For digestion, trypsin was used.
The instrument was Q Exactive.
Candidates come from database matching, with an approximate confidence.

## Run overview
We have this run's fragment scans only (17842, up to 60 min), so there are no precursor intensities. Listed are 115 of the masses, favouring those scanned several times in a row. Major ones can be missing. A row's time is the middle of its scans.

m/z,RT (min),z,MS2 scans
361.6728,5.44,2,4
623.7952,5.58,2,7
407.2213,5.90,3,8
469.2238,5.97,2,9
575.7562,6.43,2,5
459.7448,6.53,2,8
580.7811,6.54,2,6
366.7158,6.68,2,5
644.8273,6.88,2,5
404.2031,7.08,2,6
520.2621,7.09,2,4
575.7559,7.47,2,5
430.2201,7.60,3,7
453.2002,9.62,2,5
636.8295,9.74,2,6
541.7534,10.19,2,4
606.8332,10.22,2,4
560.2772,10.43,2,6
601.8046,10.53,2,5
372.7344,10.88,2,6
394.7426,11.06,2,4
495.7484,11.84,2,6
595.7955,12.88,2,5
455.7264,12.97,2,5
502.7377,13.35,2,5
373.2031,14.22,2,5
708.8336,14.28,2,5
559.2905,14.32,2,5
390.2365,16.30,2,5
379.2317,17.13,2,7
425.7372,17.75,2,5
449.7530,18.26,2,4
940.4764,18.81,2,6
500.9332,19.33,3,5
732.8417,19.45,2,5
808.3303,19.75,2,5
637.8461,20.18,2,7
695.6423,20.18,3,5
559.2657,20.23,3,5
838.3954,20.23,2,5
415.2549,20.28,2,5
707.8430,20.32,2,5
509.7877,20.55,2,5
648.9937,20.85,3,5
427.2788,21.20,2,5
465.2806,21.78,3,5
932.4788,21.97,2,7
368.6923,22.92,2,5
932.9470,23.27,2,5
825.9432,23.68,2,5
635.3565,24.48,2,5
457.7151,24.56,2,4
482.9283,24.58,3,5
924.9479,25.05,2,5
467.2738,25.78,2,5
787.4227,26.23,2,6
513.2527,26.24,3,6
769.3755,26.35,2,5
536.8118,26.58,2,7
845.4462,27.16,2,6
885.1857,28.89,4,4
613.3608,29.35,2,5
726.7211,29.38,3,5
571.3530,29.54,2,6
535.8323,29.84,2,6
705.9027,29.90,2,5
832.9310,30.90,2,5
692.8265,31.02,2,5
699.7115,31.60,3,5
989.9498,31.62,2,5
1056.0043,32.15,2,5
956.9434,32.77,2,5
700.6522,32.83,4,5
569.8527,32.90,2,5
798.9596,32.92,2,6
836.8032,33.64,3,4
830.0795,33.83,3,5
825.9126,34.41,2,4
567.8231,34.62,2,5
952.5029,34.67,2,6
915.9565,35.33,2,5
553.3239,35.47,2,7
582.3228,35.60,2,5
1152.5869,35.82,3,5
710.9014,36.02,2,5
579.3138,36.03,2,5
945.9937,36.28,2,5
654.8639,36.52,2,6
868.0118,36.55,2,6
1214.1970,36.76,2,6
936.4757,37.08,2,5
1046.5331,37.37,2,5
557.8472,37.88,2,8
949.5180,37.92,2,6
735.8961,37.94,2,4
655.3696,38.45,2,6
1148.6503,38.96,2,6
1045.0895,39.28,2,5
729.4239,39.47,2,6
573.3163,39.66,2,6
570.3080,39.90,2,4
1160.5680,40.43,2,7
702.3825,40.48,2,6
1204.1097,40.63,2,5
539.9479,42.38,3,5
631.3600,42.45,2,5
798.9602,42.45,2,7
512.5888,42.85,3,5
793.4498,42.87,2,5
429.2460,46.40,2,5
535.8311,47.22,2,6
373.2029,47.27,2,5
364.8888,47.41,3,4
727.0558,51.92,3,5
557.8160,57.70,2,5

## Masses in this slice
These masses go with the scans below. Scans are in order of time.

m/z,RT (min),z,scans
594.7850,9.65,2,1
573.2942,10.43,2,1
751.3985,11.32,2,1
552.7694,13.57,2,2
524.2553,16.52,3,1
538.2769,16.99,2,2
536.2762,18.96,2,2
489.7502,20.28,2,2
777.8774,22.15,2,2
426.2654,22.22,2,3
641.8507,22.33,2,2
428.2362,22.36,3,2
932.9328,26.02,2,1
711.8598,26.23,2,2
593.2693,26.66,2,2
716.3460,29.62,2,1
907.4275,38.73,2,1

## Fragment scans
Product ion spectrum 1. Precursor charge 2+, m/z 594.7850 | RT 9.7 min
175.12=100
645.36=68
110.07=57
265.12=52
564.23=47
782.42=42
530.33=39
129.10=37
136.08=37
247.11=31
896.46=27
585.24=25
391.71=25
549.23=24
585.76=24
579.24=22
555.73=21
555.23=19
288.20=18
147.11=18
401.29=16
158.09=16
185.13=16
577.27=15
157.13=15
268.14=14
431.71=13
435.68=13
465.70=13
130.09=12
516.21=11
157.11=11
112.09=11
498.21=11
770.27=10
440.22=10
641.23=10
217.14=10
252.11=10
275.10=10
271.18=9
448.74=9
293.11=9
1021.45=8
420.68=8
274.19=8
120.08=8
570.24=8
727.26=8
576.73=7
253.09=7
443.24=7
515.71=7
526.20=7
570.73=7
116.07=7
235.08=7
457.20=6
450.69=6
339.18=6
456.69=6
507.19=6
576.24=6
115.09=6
Peak annotations:
- 110.07: imm(H)
- 112.09: imm(R-NH3)
- 136.08: imm(Y)
- 157.11: y1-H2O
- 158.09: y1-NH3
- 175.12: y1
- 252.11: internal-NH
- 253.09: internal-HD
- 265.12: a2
- 271.18: y2-NH3
- 275.10: b2-H2O
- 288.20: y2
- 293.11: b2
- 391.71: y6^2
- 401.29: y3
- 440.22: y7-NH3^2
- 448.74: y7^2
- 526.20: b4-H2O
- 530.33: y4
- 641.23: b5-H2O
- 645.36: y5
- 770.27: b6-H2O
- 782.42: y6
- 896.46: y7
First choice: EYNHDEIIR
ID confidence: near certain
Close rivals: none

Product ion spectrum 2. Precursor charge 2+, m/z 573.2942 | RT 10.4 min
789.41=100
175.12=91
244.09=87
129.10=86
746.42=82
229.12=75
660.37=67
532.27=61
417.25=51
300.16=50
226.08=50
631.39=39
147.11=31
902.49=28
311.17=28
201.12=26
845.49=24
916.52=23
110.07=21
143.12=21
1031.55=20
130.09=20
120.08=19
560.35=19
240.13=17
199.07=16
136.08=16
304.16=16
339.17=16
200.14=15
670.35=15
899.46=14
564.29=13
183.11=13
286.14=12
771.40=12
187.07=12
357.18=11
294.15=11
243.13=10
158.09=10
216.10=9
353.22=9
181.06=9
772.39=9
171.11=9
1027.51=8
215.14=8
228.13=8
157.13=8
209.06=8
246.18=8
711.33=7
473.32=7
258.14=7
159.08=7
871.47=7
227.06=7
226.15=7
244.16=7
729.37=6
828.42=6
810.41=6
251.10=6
Peak annotations:
- 158.09: y1-NH3
- 175.12: y1
- 200.14: internal-NI-CO
- 201.12: internal-DI-CO
- 215.14: internal-IE-CO
- 216.10: a2
- 226.08: b2-H2O
- 227.06: b2-NH3
- 228.13: internal-NI
- 229.12: internal-DI
- 240.13: internal-EK-H2O
- 243.13: internal-IE
- 244.09: b2
- 258.14: internal-EK
- 304.16: y2
- 339.17: b3-H2O
- 357.18: b3
- 417.25: y3
- 532.27: y4
- 564.29: p-H2O^2
- 660.37: y5
- 711.33: b6-H2O
- 771.40: y6-H2O
- 772.39: y6-NH3
- 789.41: y6
- 902.49: y7
First choice: ENIEKDIER
ID confidence: near certain
Close rivals: none

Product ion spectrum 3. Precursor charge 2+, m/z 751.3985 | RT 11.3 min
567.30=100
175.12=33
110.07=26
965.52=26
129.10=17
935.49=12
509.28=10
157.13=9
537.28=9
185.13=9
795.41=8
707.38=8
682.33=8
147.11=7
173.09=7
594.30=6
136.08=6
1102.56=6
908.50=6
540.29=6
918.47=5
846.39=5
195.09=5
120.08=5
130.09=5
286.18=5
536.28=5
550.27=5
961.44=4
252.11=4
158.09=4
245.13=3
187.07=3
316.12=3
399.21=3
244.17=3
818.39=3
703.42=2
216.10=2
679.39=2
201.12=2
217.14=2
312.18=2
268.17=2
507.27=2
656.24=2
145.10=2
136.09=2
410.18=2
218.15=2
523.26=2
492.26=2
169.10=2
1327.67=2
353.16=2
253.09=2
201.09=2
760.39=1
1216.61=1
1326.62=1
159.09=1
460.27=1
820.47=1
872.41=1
Peak annotations:
- 110.07: imm(H)
- 157.13: a2
- 158.09: y1-NH3
- 169.10: internal-PA
- 175.12: y1
- 185.13: b2
- 195.09: internal-HG
- 216.10: internal-TN
- 252.11: internal-NH
- 268.17: b3-H2O
- 286.18: b3
- 312.18: y2
- 353.16: internal-TNH
- 399.21: y3
- 410.18: internal-TNHG
- 509.28: a5
- 537.28: b5
- 550.27: y5-NH3
- 567.30: y5
- 594.30: b6
- 679.39: a7
- 682.33: y6
- 707.38: b7
- 795.41: y7
- 820.47: b8
- 908.50: y8
- 918.47: b9-NH3
- 935.49: b9
- 965.52: y9
- 1102.56: y10
- 1216.61: y11
- 1327.67: b13
First choice: ALTNHGLIDPASHR
ID confidence: near certain
Close rivals: none

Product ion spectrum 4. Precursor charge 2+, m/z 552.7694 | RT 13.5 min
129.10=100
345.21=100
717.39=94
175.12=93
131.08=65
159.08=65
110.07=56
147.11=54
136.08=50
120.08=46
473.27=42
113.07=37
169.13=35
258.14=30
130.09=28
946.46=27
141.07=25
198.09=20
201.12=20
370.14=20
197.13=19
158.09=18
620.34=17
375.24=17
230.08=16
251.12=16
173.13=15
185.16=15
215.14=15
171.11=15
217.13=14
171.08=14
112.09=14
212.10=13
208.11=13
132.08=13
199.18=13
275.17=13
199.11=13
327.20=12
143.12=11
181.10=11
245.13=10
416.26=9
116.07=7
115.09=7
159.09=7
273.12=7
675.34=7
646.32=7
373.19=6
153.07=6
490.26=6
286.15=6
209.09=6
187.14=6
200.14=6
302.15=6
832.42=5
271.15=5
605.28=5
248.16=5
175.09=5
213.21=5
Peak annotations:
- 120.08: imm(F)
- 129.10: y1-H2O
- 130.09: y1-NH3
- 131.08: a2
- 141.07: b2-H2O
- 147.11: y1
- 159.08: b2
- 171.11: internal-PT-CO
- 181.10: internal-PT-H2O
- 198.09: b3-H2O
- 199.11: internal-PT
- 217.13: internal-PF-CO
- 230.08: internal-GGD
- 245.13: internal-PF
- 248.16: y2
- 273.12: b4
- 302.15: internal-PFG
- 327.20: y3-H2O
- 345.21: y3
- 370.14: b5-H2O
- 373.19: internal-PFGA
- 473.27: y5
- 620.34: y6
- 717.39: y7
- 832.42: y8
- 946.46: y10
First choice: GTGGDPFGAPTK
ID confidence: near certain
Close rivals: none

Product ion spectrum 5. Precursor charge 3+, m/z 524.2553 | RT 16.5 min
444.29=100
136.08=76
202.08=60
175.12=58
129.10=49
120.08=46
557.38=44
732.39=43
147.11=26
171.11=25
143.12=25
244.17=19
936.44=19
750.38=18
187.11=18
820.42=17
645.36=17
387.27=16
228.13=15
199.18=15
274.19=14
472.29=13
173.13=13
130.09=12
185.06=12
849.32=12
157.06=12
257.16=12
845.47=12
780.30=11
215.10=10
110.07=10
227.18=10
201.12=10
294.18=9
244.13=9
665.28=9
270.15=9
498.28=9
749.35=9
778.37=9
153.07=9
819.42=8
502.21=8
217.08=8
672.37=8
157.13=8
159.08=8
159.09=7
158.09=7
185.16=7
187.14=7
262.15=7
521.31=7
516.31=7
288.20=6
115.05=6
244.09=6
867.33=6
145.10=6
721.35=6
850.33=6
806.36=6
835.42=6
Peak annotations:
- 136.08: imm(Y)
- 158.09: y1-NH3
- 175.12: y1
- 244.13: b2
- 257.16: y2-NH3
- 274.19: y2
- 387.27: y3
- 444.29: y4
- 502.21: b4
- 557.38: y5
- 665.28: b5
- 780.30: b6
- 849.32: b7-H2O
- 867.33: b7
First choice: KDEEYDSM(+15.99)IGIVR
ID confidence: near certain
Close rivals: none

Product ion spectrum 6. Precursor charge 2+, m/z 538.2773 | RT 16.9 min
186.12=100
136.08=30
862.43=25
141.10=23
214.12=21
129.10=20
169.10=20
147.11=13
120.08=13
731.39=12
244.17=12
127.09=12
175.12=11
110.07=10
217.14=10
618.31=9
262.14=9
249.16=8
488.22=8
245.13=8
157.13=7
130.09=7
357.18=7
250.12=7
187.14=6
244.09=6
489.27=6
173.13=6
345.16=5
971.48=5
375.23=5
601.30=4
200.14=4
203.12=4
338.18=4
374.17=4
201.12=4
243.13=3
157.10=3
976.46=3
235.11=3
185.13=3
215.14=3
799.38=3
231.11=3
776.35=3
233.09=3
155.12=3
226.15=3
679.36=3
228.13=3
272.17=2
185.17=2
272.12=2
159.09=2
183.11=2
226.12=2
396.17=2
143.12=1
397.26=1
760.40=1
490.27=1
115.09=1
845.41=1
Peak annotations:
- 129.10: y1-H2O
- 130.09: y1-NH3
- 147.11: y1
- 186.12: a2
- 200.14: internal-NI-CO
- 203.12: internal-VM-CO
- 214.12: b2
- 215.14: internal-IE-CO
- 217.14: internal-MI-CO
- 228.13: internal-NI
- 231.11: internal-VM
- 243.13: internal-IE
- 244.09: internal-EN
- 245.13: internal-MI
- 262.14: y2
- 345.16: b3
- 357.18: internal-IEN
- 374.17: internal-MIE
- 375.23: y3
- 488.22: internal-MIEN
- 489.27: y4
- 618.31: y5
- 731.39: y6
- 845.41: y7-NH3
- 862.43: y7
First choice: NVMIENIDK
ID confidence: near certain
Close rivals: none

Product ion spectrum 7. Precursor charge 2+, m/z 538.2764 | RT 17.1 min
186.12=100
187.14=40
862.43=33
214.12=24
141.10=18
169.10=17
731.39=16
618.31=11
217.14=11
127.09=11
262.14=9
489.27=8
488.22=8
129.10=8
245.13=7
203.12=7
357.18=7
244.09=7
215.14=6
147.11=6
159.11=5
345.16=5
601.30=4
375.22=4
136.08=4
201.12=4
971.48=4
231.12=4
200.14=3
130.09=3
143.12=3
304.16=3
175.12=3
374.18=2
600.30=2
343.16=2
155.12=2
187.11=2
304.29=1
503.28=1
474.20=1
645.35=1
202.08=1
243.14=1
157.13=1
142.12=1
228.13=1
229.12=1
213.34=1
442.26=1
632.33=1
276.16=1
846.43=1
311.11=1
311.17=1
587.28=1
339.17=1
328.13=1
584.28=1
The same precursor as scan 6 and at about the same time. Recurring here: that scan's b3, y1, y2, y3, y4, y5, y6 and y7.
Peak annotations:
- 129.10: y1-H2O
- 130.09: y1-NH3
- 147.11: y1
- 186.12: a2
- 200.14: internal-NI-CO
- 201.12: internal-ID-CO
- 203.12: internal-VM-CO
- 214.12: b2
- 215.14: internal-IE-CO
- 217.14: internal-MI-CO
- 228.13: internal-NI
- 229.12: internal-ID
- 231.12: internal-VM
- 243.14: internal-IE
- 244.09: internal-EN
- 245.13: internal-MI
- 262.14: y2
- 328.13: b3-NH3
- 339.17: internal-IEN-H2O
- 343.16: internal-NID
- 345.16: b3
- 357.18: internal-IEN
- 374.18: internal-MIE
- 375.22: y3
- 488.22: internal-MIEN
- 489.27: y4
- 587.28: b5
- 600.30: y5-H2O
- 618.31: y5
- 731.39: y6
- 862.43: y7
First choice: NVMIENIDK
ID confidence: near certain
Close rivals: none

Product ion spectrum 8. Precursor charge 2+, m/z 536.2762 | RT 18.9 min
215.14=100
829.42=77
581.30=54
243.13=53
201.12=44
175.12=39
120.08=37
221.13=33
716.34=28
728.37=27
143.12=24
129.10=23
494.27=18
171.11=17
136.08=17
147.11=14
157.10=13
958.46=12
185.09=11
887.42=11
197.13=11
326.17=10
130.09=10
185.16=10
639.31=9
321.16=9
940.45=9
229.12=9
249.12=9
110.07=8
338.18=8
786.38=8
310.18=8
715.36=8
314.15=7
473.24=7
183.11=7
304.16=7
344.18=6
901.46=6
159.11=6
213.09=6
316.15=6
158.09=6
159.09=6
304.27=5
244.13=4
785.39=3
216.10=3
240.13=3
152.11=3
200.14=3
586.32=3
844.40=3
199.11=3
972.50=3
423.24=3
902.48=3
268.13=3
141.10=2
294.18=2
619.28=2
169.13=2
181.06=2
Peak annotations:
- 120.08: imm(F)
- 129.10: internal-GV-CO
- 136.08: imm(Y)
- 157.10: internal-GV
- 158.09: y1-NH3
- 175.12: y1
- 215.14: a2
- 221.13: internal-TF-CO
- 243.13: b2
- 244.13: internal-SGV
- 249.12: internal-TF
- 321.16: y2-NH3
- 326.17: b3-H2O
- 338.18: y2
- 344.18: b3
- 473.24: b4-H2O
- 494.27: y4
- 581.30: y5
- 728.37: y6
- 829.42: y7
- 940.45: y8-H2O
- 958.46: y8
First choice: LETFSGVYR
ID confidence: near certain
Close rivals: none

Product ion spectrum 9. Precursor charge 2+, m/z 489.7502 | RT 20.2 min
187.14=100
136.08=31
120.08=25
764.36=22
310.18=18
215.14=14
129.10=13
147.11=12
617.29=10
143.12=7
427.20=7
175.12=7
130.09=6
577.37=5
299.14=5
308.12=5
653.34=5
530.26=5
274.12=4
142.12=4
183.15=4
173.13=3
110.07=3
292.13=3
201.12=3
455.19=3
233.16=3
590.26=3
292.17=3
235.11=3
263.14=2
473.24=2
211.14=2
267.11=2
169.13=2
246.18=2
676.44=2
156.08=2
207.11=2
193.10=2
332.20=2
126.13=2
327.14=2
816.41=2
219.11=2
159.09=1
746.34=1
Peak annotations:
- 120.08: imm(F)
- 129.10: y1-H2O
- 130.09: y1-NH3
- 136.08: imm(Y)
- 147.11: y1
- 187.14: a2
- 207.11: internal-FS-CO
- 215.14: b2
- 235.11: internal-FS
- 274.12: internal-FSG-H2O
- 292.13: internal-FSG
- 292.17: y2-H2O
- 299.14: internal-YY-CO
- 308.12: internal-SGY
- 310.18: y2
- 327.14: internal-YY
- 455.19: internal-FSGY
- 473.24: y3
- 530.26: y4
- 617.29: y5
- 764.36: y6
First choice: TLFSGYYK
ID confidence: near certain
Close rivals: none

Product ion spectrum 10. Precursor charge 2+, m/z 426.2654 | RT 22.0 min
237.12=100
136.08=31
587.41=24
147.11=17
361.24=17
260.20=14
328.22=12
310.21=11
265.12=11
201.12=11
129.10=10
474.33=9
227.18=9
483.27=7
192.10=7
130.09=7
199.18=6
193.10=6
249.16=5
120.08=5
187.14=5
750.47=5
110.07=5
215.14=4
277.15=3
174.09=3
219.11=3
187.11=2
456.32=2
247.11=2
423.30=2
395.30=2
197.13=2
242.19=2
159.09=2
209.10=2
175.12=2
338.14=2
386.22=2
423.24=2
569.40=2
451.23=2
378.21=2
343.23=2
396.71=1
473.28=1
Peak annotations:
- 129.10: y1-H2O
- 130.09: y1-NH3
- 136.08: imm(Y)
- 147.11: y1
- 187.14: internal-LT-CO
- 197.13: internal-LT-H2O
- 199.18: internal-LL-CO
- 215.14: internal-LT
- 227.18: internal-LL
- 237.12: a2
- 242.19: y2-H2O
- 247.11: b2-H2O
- 249.16: internal-YL-CO
- 260.20: y2
- 265.12: b2
- 277.15: internal-YL
- 310.21: internal-LLT-H2O
- 328.22: internal-LLT
- 343.23: y3-H2O
- 361.24: y3
- 378.21: b3
- 456.32: y4-H2O
- 473.28: b4-H2O
- 474.33: y4
- 569.40: y5-H2O
- 587.41: y5
- 750.47: y6
First choice: TYLLTLK
ID confidence: very likely
Close rivals: none

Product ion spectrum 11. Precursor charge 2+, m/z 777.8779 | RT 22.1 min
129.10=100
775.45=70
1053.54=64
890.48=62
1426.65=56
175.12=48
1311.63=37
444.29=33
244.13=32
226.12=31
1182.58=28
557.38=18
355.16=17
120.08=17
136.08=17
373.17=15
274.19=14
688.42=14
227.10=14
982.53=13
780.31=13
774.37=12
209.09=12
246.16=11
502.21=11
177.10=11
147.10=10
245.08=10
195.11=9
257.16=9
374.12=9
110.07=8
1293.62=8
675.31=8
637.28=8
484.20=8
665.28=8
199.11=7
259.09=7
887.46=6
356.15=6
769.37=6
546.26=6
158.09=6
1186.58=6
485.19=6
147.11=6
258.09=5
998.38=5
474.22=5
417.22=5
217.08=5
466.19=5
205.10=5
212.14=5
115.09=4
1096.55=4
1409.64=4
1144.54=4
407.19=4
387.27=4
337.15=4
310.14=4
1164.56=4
Relative to scan 5, the neutral mass is about 16.00 Da lighter. Shared peaks include scan 5's b4, b5, b6, y1, y2, y3, y4 and y5.
Peak annotations:
- 136.08: imm(Y)
- 158.09: y1-NH3
- 175.12: y1
- 217.08: internal-DE-CO
- 226.12: b2-H2O
- 227.10: b2-NH3
- 244.13: b2
- 245.08: internal-DE
- 257.16: y2-NH3
- 259.09: internal-EE
- 274.19: y2
- 355.16: b3-H2O
- 356.15: b3-NH3
- 373.17: b3
- 374.12: internal-DEE
- 387.27: y3
- 444.29: y4
- 474.22: a4
- 484.20: b4-H2O
- 485.19: b4-NH3
- 502.21: b4
- 557.38: y5
- 637.28: a5
- 665.28: b5
- 688.42: y6
- 769.37: p-NH3^2
- 775.45: y7
- 780.31: b6
- 890.48: y8
- 998.38: b8
- 1053.54: y9
- 1164.56: y10-H2O
- 1182.58: y10
- 1293.62: y11-H2O
- 1311.63: y11
- 1409.64: y12-NH3
- 1426.65: y12
First choice: KDEEYDSMIGIVR
ID confidence: near certain
Close rivals: none

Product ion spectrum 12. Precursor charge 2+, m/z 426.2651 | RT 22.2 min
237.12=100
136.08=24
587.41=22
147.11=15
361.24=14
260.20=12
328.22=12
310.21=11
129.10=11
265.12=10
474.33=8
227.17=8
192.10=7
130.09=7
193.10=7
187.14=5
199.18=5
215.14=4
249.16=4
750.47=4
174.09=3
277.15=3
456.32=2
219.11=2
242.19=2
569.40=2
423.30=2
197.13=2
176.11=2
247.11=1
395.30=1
Same precursor as scan 10 and at about the same time. Recurring here: that scan's b2, y1, y2, y3, y4, y5 and y6.
Peak annotations:
- 129.10: y1-H2O
- 130.09: y1-NH3
- 136.08: imm(Y)
- 147.11: y1
- 187.14: internal-LT-CO
- 197.13: internal-LT-H2O
- 199.18: internal-LL-CO
- 215.14: internal-LT
- 227.17: internal-LL
- 237.12: a2
- 242.19: y2-H2O
- 247.11: b2-H2O
- 249.16: internal-YL-CO
- 260.20: y2
- 265.12: b2
- 277.15: internal-YL
- 310.21: internal-LLT-H2O
- 328.22: internal-LLT
- 361.24: y3
- 456.32: y4-H2O
- 474.33: y4
- 569.40: y5-H2O
- 587.41: y5
- 750.47: y6
First choice: TYLLTLK
ID confidence: near certain
Close rivals: none

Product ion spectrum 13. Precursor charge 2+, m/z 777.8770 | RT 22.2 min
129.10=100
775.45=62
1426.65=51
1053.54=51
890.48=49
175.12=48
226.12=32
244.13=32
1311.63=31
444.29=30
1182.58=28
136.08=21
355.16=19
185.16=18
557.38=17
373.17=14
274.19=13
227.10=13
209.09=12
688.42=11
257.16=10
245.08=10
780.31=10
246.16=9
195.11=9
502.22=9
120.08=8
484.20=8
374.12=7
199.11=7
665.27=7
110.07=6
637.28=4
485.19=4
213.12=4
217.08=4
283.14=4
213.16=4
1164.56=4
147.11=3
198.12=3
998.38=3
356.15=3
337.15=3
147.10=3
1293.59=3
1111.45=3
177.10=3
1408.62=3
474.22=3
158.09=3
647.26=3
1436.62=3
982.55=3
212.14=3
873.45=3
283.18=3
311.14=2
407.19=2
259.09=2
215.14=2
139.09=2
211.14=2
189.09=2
Same precursor as scan 11 and at about the same time. The peaks in common include scan 11's y5, y6, y7, y8, y9, y10, y11 and y12.
Peak annotations:
- 136.08: imm(Y)
- 158.09: y1-NH3
- 175.12: y1
- 185.16: internal-IV-CO
- 213.16: internal-IV
- 217.08: internal-DE-CO
- 226.12: b2-H2O
- 227.10: b2-NH3
- 244.13: b2
- 245.08: internal-DE
- 257.16: y2-NH3
- 259.09: internal-EE
- 274.19: y2
- 355.16: b3-H2O
- 373.17: b3
- 374.12: internal-DEE
- 444.29: y4
- 474.22: a4
- 484.20: b4-H2O
- 485.19: b4-NH3
- 502.22: b4
- 557.38: y5
- 637.28: a5
- 647.26: b5-H2O
- 665.27: b5
- 688.42: y6
- 775.45: y7
- 780.31: b6
- 873.45: y8-NH3
- 890.48: y8
- 998.38: b8
- 1053.54: y9
- 1111.45: b9
- 1164.56: y10-H2O
- 1182.58: y10
- 1311.63: y11
- 1426.65: y12
First choice: KDEEYDSMIGIVR
ID confidence: near certain
Close rivals: none

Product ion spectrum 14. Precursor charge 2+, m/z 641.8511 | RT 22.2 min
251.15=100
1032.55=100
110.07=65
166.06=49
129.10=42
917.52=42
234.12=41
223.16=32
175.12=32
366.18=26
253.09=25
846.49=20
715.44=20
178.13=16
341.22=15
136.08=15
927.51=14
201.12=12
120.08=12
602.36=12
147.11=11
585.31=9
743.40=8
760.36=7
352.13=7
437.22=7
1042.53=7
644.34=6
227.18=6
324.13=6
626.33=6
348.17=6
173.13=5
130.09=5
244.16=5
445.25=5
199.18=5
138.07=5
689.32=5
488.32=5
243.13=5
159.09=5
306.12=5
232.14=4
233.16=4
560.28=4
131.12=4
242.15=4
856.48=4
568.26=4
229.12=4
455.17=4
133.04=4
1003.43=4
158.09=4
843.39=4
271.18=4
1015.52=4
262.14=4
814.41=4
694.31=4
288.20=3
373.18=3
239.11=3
Peak annotations:
- 110.07: imm(H)
- 158.09: y1-NH3
- 173.13: internal-SI-CO
- 175.12: y1
- 199.18: internal-IL-CO
- 201.12: internal-SI
- 223.16: a2
- 227.18: internal-IL
- 251.15: b2
- 253.09: internal-HD
- 271.18: y2-NH3
- 288.20: y2
- 324.13: internal-HDA
- 348.17: b3-H2O
- 366.18: b3
- 437.22: b4
- 455.17: internal-HDAM
- 488.32: y4
- 568.26: b5
- 585.31: y10^2
- 602.36: y5
- 715.44: y6
- 846.49: y7
- 917.52: y8
- 1015.52: y9-NH3
- 1032.55: y9
First choice: LHDAMLNSILR
ID confidence: near certain
Close rivals: none

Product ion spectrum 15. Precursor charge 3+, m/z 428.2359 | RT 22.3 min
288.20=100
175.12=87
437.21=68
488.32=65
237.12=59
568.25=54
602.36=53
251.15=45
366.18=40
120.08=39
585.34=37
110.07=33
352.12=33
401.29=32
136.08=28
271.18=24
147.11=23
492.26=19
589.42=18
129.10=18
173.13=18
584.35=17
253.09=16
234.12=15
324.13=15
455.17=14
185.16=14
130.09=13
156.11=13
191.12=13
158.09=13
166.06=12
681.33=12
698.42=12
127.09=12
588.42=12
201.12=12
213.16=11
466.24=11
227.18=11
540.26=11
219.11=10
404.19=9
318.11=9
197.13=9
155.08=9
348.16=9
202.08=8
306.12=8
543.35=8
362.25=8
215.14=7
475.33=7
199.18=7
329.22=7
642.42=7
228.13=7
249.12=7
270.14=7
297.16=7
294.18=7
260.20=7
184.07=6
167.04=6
The same neutral mass as scan 14, in a different charge state and at about the same time. The peaks in common include scan 14's b2, b3, b4, b5, y1, y2, y4 and y5.
Peak annotations:
- 110.07: imm(H)
- 158.09: y1-NH3
- 173.13: internal-SI-CO
- 175.12: y1
- 184.07: internal-NS-H2O
- 199.18: internal-IL-CO
- 201.12: internal-SI
- 202.08: internal-NS
- 219.11: b4^2
- 227.18: internal-IL
- 228.13: internal-LN
- 251.15: b2
- 253.09: internal-HD
- 271.18: y2-NH3
- 288.20: y2
- 318.11: internal-DAM
- 324.13: internal-HDA
- 366.18: b3
- 401.29: y3
- 437.21: b4
- 455.17: internal-HDAM
- 488.32: y4
- 540.26: a5
- 568.25: b5
- 584.35: y5-H2O
- 585.34: y5-NH3
- 602.36: y5
- 681.33: b6
- 698.42: y6-NH3
First choice: LHDAMLNSILR
ID confidence: near certain
Close rivals: none

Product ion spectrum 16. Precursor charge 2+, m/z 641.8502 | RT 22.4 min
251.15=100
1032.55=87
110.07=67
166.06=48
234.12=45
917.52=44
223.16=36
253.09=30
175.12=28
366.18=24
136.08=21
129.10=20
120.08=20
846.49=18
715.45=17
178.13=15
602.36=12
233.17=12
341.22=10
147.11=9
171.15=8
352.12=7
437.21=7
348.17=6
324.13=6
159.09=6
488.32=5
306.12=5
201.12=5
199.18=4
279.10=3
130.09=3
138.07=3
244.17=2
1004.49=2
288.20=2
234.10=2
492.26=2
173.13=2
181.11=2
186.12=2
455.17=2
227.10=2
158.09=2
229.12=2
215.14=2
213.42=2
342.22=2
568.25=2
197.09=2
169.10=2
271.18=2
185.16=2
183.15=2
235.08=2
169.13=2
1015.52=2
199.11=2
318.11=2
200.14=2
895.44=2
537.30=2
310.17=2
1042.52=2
Same neutral mass as scan 15, in a different charge state and at about the same time. Recurring here: scan 15's b2, b3, b4, b5, y1, y2, y4 and y5.
Peak annotations:
- 110.07: imm(H)
- 158.09: y1-NH3
- 173.13: internal-SI-CO
- 175.12: y1
- 201.12: internal-SI
- 223.16: a2
- 251.15: b2
- 253.09: internal-HD
- 271.18: y2-NH3
- 288.20: y2
- 318.11: internal-DAM
- 324.13: internal-HDA
- 348.17: b3-H2O
- 366.18: b3
- 437.21: b4
- 455.17: internal-HDAM
- 488.32: y4
- 568.25: b5
- 602.36: y5
- 715.45: y6
- 846.49: y7
- 917.52: y8
- 1015.52: y9-NH3
- 1032.55: y9
First choice: LHDAMLNSILR
ID confidence: near certain
Close rivals: none

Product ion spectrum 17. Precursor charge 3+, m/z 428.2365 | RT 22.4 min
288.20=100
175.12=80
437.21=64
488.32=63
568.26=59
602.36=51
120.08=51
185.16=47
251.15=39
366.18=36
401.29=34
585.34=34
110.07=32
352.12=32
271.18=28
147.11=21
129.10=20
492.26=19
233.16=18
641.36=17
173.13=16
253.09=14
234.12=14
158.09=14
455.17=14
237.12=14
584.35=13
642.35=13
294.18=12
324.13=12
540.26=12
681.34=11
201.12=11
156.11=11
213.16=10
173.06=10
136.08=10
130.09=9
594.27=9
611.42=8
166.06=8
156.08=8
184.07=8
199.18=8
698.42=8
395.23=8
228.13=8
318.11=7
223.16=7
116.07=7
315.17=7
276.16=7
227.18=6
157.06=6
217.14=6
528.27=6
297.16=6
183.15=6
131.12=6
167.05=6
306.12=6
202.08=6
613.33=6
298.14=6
Same neutral mass as scan 14, in a different charge state and at about the same time. Shared peaks include scan 14's b2, b3, b4, b5, y1, y2, y4 and y5.
Peak annotations:
- 110.07: imm(H)
- 158.09: y1-NH3
- 173.13: internal-SI-CO
- 175.12: y1
- 184.07: internal-NS-H2O
- 199.18: internal-IL-CO
- 201.12: internal-SI
- 202.08: internal-NS
- 223.16: a2
- 227.18: internal-IL
- 228.13: internal-LN
- 251.15: b2
- 253.09: internal-HD
- 271.18: y2-NH3
- 288.20: y2
- 297.16: internal-LNS-H2O
- 315.17: internal-LNS
- 318.11: internal-DAM
- 324.13: internal-HDA
- 366.18: b3
- 401.29: y3
- 437.21: b4
- 455.17: internal-HDAM
- 488.32: y4
- 540.26: a5
- 568.26: b5
- 584.35: y5-H2O
- 585.34: y5-NH3
- 602.36: y5
- 681.34: b6
- 698.42: y6-NH3
First choice: LHDAMLNSILR
ID confidence: near certain
Close rivals: none

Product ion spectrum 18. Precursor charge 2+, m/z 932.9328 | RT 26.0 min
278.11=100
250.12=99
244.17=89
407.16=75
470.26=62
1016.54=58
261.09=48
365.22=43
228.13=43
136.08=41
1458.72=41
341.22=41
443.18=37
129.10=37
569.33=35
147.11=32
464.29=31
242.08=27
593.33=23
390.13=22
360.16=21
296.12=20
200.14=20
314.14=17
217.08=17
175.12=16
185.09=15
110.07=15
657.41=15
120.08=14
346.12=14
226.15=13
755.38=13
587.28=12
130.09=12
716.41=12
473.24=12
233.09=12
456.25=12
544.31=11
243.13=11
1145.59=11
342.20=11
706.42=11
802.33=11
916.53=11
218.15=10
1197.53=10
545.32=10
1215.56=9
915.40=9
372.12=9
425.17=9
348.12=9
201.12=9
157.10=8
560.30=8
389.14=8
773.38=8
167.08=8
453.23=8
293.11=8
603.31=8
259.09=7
Peak annotations:
- 120.08: imm(F)
- 129.10: y1-H2O
- 130.09: y1-NH3
- 136.08: imm(Y)
- 147.11: y1
- 157.10: internal-PS-CO
- 167.08: internal-PS-H2O
- 185.09: internal-PS
- 200.14: internal-IN-CO
- 217.08: internal-SE
- 226.15: y2-H2O
- 228.13: internal-IN
- 244.17: y2
- 250.12: a2
- 259.09: internal-EE
- 261.09: b2-NH3
- 278.11: b2
- 293.11: internal-YE
- 296.12: internal-EPS-H2O
- 314.14: internal-EPS
- 346.12: internal-SEE
- 360.16: internal-PFD
- 389.14: b3-H2O
- 390.13: b3-NH3
- 407.16: b3
- 443.18: internal-EPSE
- 473.24: internal-PFDI
- 544.31: y5
- 587.28: internal-PFDIN
- 1016.54: y9
- 1145.59: y10
- 1458.72: y13
First choice: NYEPSEEPFDINSVPK
ID confidence: very likely
Close rivals: none

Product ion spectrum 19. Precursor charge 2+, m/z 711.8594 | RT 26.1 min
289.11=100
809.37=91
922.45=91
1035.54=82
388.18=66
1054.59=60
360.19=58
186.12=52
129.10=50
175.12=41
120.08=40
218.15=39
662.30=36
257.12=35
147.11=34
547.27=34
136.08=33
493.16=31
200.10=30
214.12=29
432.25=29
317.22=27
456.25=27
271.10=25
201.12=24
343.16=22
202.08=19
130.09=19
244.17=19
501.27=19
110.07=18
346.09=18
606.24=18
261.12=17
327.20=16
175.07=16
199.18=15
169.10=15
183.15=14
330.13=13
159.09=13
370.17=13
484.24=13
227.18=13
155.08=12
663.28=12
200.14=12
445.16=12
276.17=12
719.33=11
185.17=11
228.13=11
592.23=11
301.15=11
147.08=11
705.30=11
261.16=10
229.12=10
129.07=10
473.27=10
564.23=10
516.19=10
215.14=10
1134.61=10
Peak annotations:
- 120.08: imm(F)
- 129.10: y1-H2O
- 130.09: y1-NH3
- 147.08: a2
- 147.11: y1
- 175.07: b2
- 186.12: internal-NV-CO
- 199.18: internal-LL-CO
- 200.14: y2-H2O
- 201.12: y2-NH3
- 202.08: internal-SN
- 214.12: internal-NV
- 218.15: y2
- 227.18: internal-LL
- 261.12: a3
- 261.16: internal-LF
- 271.10: b3-H2O
- 289.11: b3
- 301.15: internal-SNV
- 317.22: y3
- 327.20: internal-NVL
- 330.13: internal-DDV
- 346.09: internal-DDD
- 360.19: a4
- 370.17: b4-H2O
- 388.18: b4
- 432.25: y4
- 445.16: internal-DDDV
- 473.27: a5
- 484.24: b5-NH3
- 493.16: internal-FDDD
- 501.27: b5
- 547.27: y5
- 662.30: y6
- 809.37: y7
- 922.45: y8
- 1035.54: y9
- 1134.61: y10
First choice: SSNVLLFDDDVAK
ID confidence: near certain
Close rivals: none

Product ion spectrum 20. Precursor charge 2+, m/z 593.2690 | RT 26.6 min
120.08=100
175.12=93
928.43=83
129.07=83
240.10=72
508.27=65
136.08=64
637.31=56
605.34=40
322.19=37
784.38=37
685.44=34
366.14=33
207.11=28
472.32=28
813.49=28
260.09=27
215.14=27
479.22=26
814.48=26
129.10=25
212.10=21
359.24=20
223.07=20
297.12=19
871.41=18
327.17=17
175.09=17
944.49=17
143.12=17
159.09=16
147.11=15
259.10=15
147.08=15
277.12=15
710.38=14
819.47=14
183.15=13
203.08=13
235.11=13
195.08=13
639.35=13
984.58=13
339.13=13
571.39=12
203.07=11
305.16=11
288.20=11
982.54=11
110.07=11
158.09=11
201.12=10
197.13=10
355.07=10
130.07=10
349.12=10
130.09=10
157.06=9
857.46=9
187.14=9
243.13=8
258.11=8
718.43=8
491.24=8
Peak annotations:
- 120.08: imm(F)
- 158.09: y1-NH3
- 159.09: imm(W)
- 175.12: y1
- 207.11: internal-SF-CO
- 235.11: internal-SF
- 240.10: b2-H2O
- 258.11: b2
- 277.12: internal-FE
- 297.12: b3-H2O
- 305.16: y2-NH3
- 322.19: y2
- 491.24: y3-NH3
- 508.27: y3
- 637.31: y4
- 784.38: y5
- 871.41: y6
- 928.43: y7
First choice: EQGSFEWFR
ID confidence: near certain
Close rivals: none

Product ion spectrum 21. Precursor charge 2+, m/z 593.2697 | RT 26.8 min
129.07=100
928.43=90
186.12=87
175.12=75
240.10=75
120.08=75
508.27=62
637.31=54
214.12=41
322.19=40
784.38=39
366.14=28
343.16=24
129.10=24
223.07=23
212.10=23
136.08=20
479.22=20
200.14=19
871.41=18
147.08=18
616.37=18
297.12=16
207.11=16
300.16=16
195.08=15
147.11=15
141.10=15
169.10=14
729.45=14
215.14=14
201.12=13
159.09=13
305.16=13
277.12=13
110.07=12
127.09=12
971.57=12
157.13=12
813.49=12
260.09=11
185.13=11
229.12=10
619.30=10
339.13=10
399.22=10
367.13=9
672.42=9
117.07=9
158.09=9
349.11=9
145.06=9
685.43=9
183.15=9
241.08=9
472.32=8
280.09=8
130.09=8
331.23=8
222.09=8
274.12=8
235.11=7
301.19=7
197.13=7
Same precursor as scan 20 and at about the same time. The peaks in common include scan 20's y1, y2, y3, y4, y5, y6 and y7.
Peak annotations:
- 117.07: internal-GS-CO
- 120.08: imm(F)
- 145.06: internal-GS
- 158.09: y1-NH3
- 159.09: imm(W)
- 175.12: y1
- 207.11: internal-SF-CO
- 235.11: internal-SF
- 240.10: b2-H2O
- 241.08: b2-NH3
- 277.12: internal-FE
- 297.12: b3-H2O
- 305.16: y2-NH3
- 322.19: y2
- 508.27: y3
- 619.30: y4-H2O
- 637.31: y4
- 784.38: y5
- 871.41: y6
- 928.43: y7
First choice: EQGSFEWFR
ID confidence: near certain
Close rivals: none

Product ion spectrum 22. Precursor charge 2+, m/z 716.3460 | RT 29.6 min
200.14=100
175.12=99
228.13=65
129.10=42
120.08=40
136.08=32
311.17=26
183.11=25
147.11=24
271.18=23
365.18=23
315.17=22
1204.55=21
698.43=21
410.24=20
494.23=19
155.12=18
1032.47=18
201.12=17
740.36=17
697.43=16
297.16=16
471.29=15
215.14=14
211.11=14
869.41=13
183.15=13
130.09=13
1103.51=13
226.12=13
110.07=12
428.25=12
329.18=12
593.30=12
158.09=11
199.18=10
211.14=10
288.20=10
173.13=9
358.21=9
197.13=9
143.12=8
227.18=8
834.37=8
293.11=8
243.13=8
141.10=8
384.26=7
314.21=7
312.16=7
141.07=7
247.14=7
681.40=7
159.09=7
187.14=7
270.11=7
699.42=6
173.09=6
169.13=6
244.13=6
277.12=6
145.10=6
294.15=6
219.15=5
Peak annotations:
- 120.08: imm(F)
- 129.10: y1-H2O
- 130.09: y1-NH3
- 136.08: imm(Y)
- 145.10: internal-TA-CO
- 147.11: y1
- 173.09: internal-TA
- 187.14: internal-LT-CO
- 197.13: internal-LT-H2O
- 200.14: a2
- 211.11: b2-NH3
- 215.14: internal-LT
- 219.15: internal-FV-CO
- 228.13: b2
- 247.14: internal-FV
- 277.12: internal-EF
- 293.11: internal-YE
- 311.17: b3-H2O
- 312.16: b3-NH3
- 329.18: b3
- 365.18: y3
- 494.23: y4
- 593.30: y5
- 740.36: y6
- 869.41: y7
- 1032.47: y8
- 1103.51: y9
- 1204.55: y10
First choice: NLTAYEFVESMK
ID confidence: near certain
Close rivals: none

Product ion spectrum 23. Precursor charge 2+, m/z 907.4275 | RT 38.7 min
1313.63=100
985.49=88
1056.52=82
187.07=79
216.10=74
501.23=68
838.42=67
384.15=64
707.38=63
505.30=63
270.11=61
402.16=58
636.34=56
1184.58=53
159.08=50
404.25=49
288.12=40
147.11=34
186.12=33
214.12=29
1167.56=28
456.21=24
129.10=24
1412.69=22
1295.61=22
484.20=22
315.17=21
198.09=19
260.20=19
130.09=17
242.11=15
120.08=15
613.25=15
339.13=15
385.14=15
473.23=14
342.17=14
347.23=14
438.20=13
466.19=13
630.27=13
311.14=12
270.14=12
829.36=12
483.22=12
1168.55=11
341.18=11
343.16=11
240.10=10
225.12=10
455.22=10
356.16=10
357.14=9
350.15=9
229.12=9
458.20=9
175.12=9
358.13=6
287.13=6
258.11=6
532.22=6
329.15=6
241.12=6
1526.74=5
Peak annotations:
- 120.08: imm(F)
- 129.10: y1-H2O
- 130.09: y1-NH3
- 147.11: y1
- 159.08: a2
- 186.12: internal-NV-CO
- 187.07: b2
- 198.09: internal-TN-H2O
- 214.12: internal-NV
- 216.10: internal-TN
- 229.12: internal-VE
- 240.10: internal-EQ-H2O
- 258.11: internal-EQ
- 260.20: y2
- 270.11: b3-H2O
- 287.13: internal-ATN
- 288.12: b3
- 311.14: internal-EQA-H2O
- 315.17: internal-TNV
- 329.15: internal-EQA
- 343.16: internal-NVE
- 347.23: y3
- 350.15: internal-AFM
- 384.15: b4-H2O
- 385.14: b4-NH3
- 402.16: b4
- 404.25: y4
- 473.23: a5
- 483.22: b5-H2O
- 484.20: b5-NH3
- 501.23: b5
- 505.30: y5
- 613.25: b6-NH3
- 630.27: b6
- 636.34: y6
- 707.38: y7
- 829.36: b8
- 838.42: y8
- 985.49: y9
- 1056.52: y10
- 1167.56: y11-NH3
- 1184.58: y11
- 1295.61: y12-H2O
- 1313.63: y12
- 1412.69: y13
- 1526.74: y14
First choice: DATNVEQAFMAMTGSIK
ID confidence: very likely
Close rivals: none

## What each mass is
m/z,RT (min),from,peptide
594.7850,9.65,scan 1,EYNHDEIIR
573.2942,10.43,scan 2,ENIEKDIER
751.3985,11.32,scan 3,ALTNHGLIDPASHR
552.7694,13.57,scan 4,GTGGDPFGAPTK
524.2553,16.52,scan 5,KDEEYDSM(+15.99)IGIVR
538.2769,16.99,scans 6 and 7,NVMIENIDK
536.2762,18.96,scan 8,LETFSGVYR
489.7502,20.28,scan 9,TLFSGYYK
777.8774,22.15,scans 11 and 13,KDEEYDSMIGIVR
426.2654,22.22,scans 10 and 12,TYLLTLK
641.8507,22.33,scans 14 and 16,LHDAMLNSILR
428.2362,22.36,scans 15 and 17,LHDAMLNSILR
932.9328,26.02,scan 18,NYEPSEEPFDINSVPK
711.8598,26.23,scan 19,SSNVLLFDDDVAK
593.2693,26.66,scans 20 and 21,EQGSFEWFR
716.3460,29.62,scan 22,NLTAYEFVESMK
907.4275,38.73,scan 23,DATNVEQAFMAMTGSIK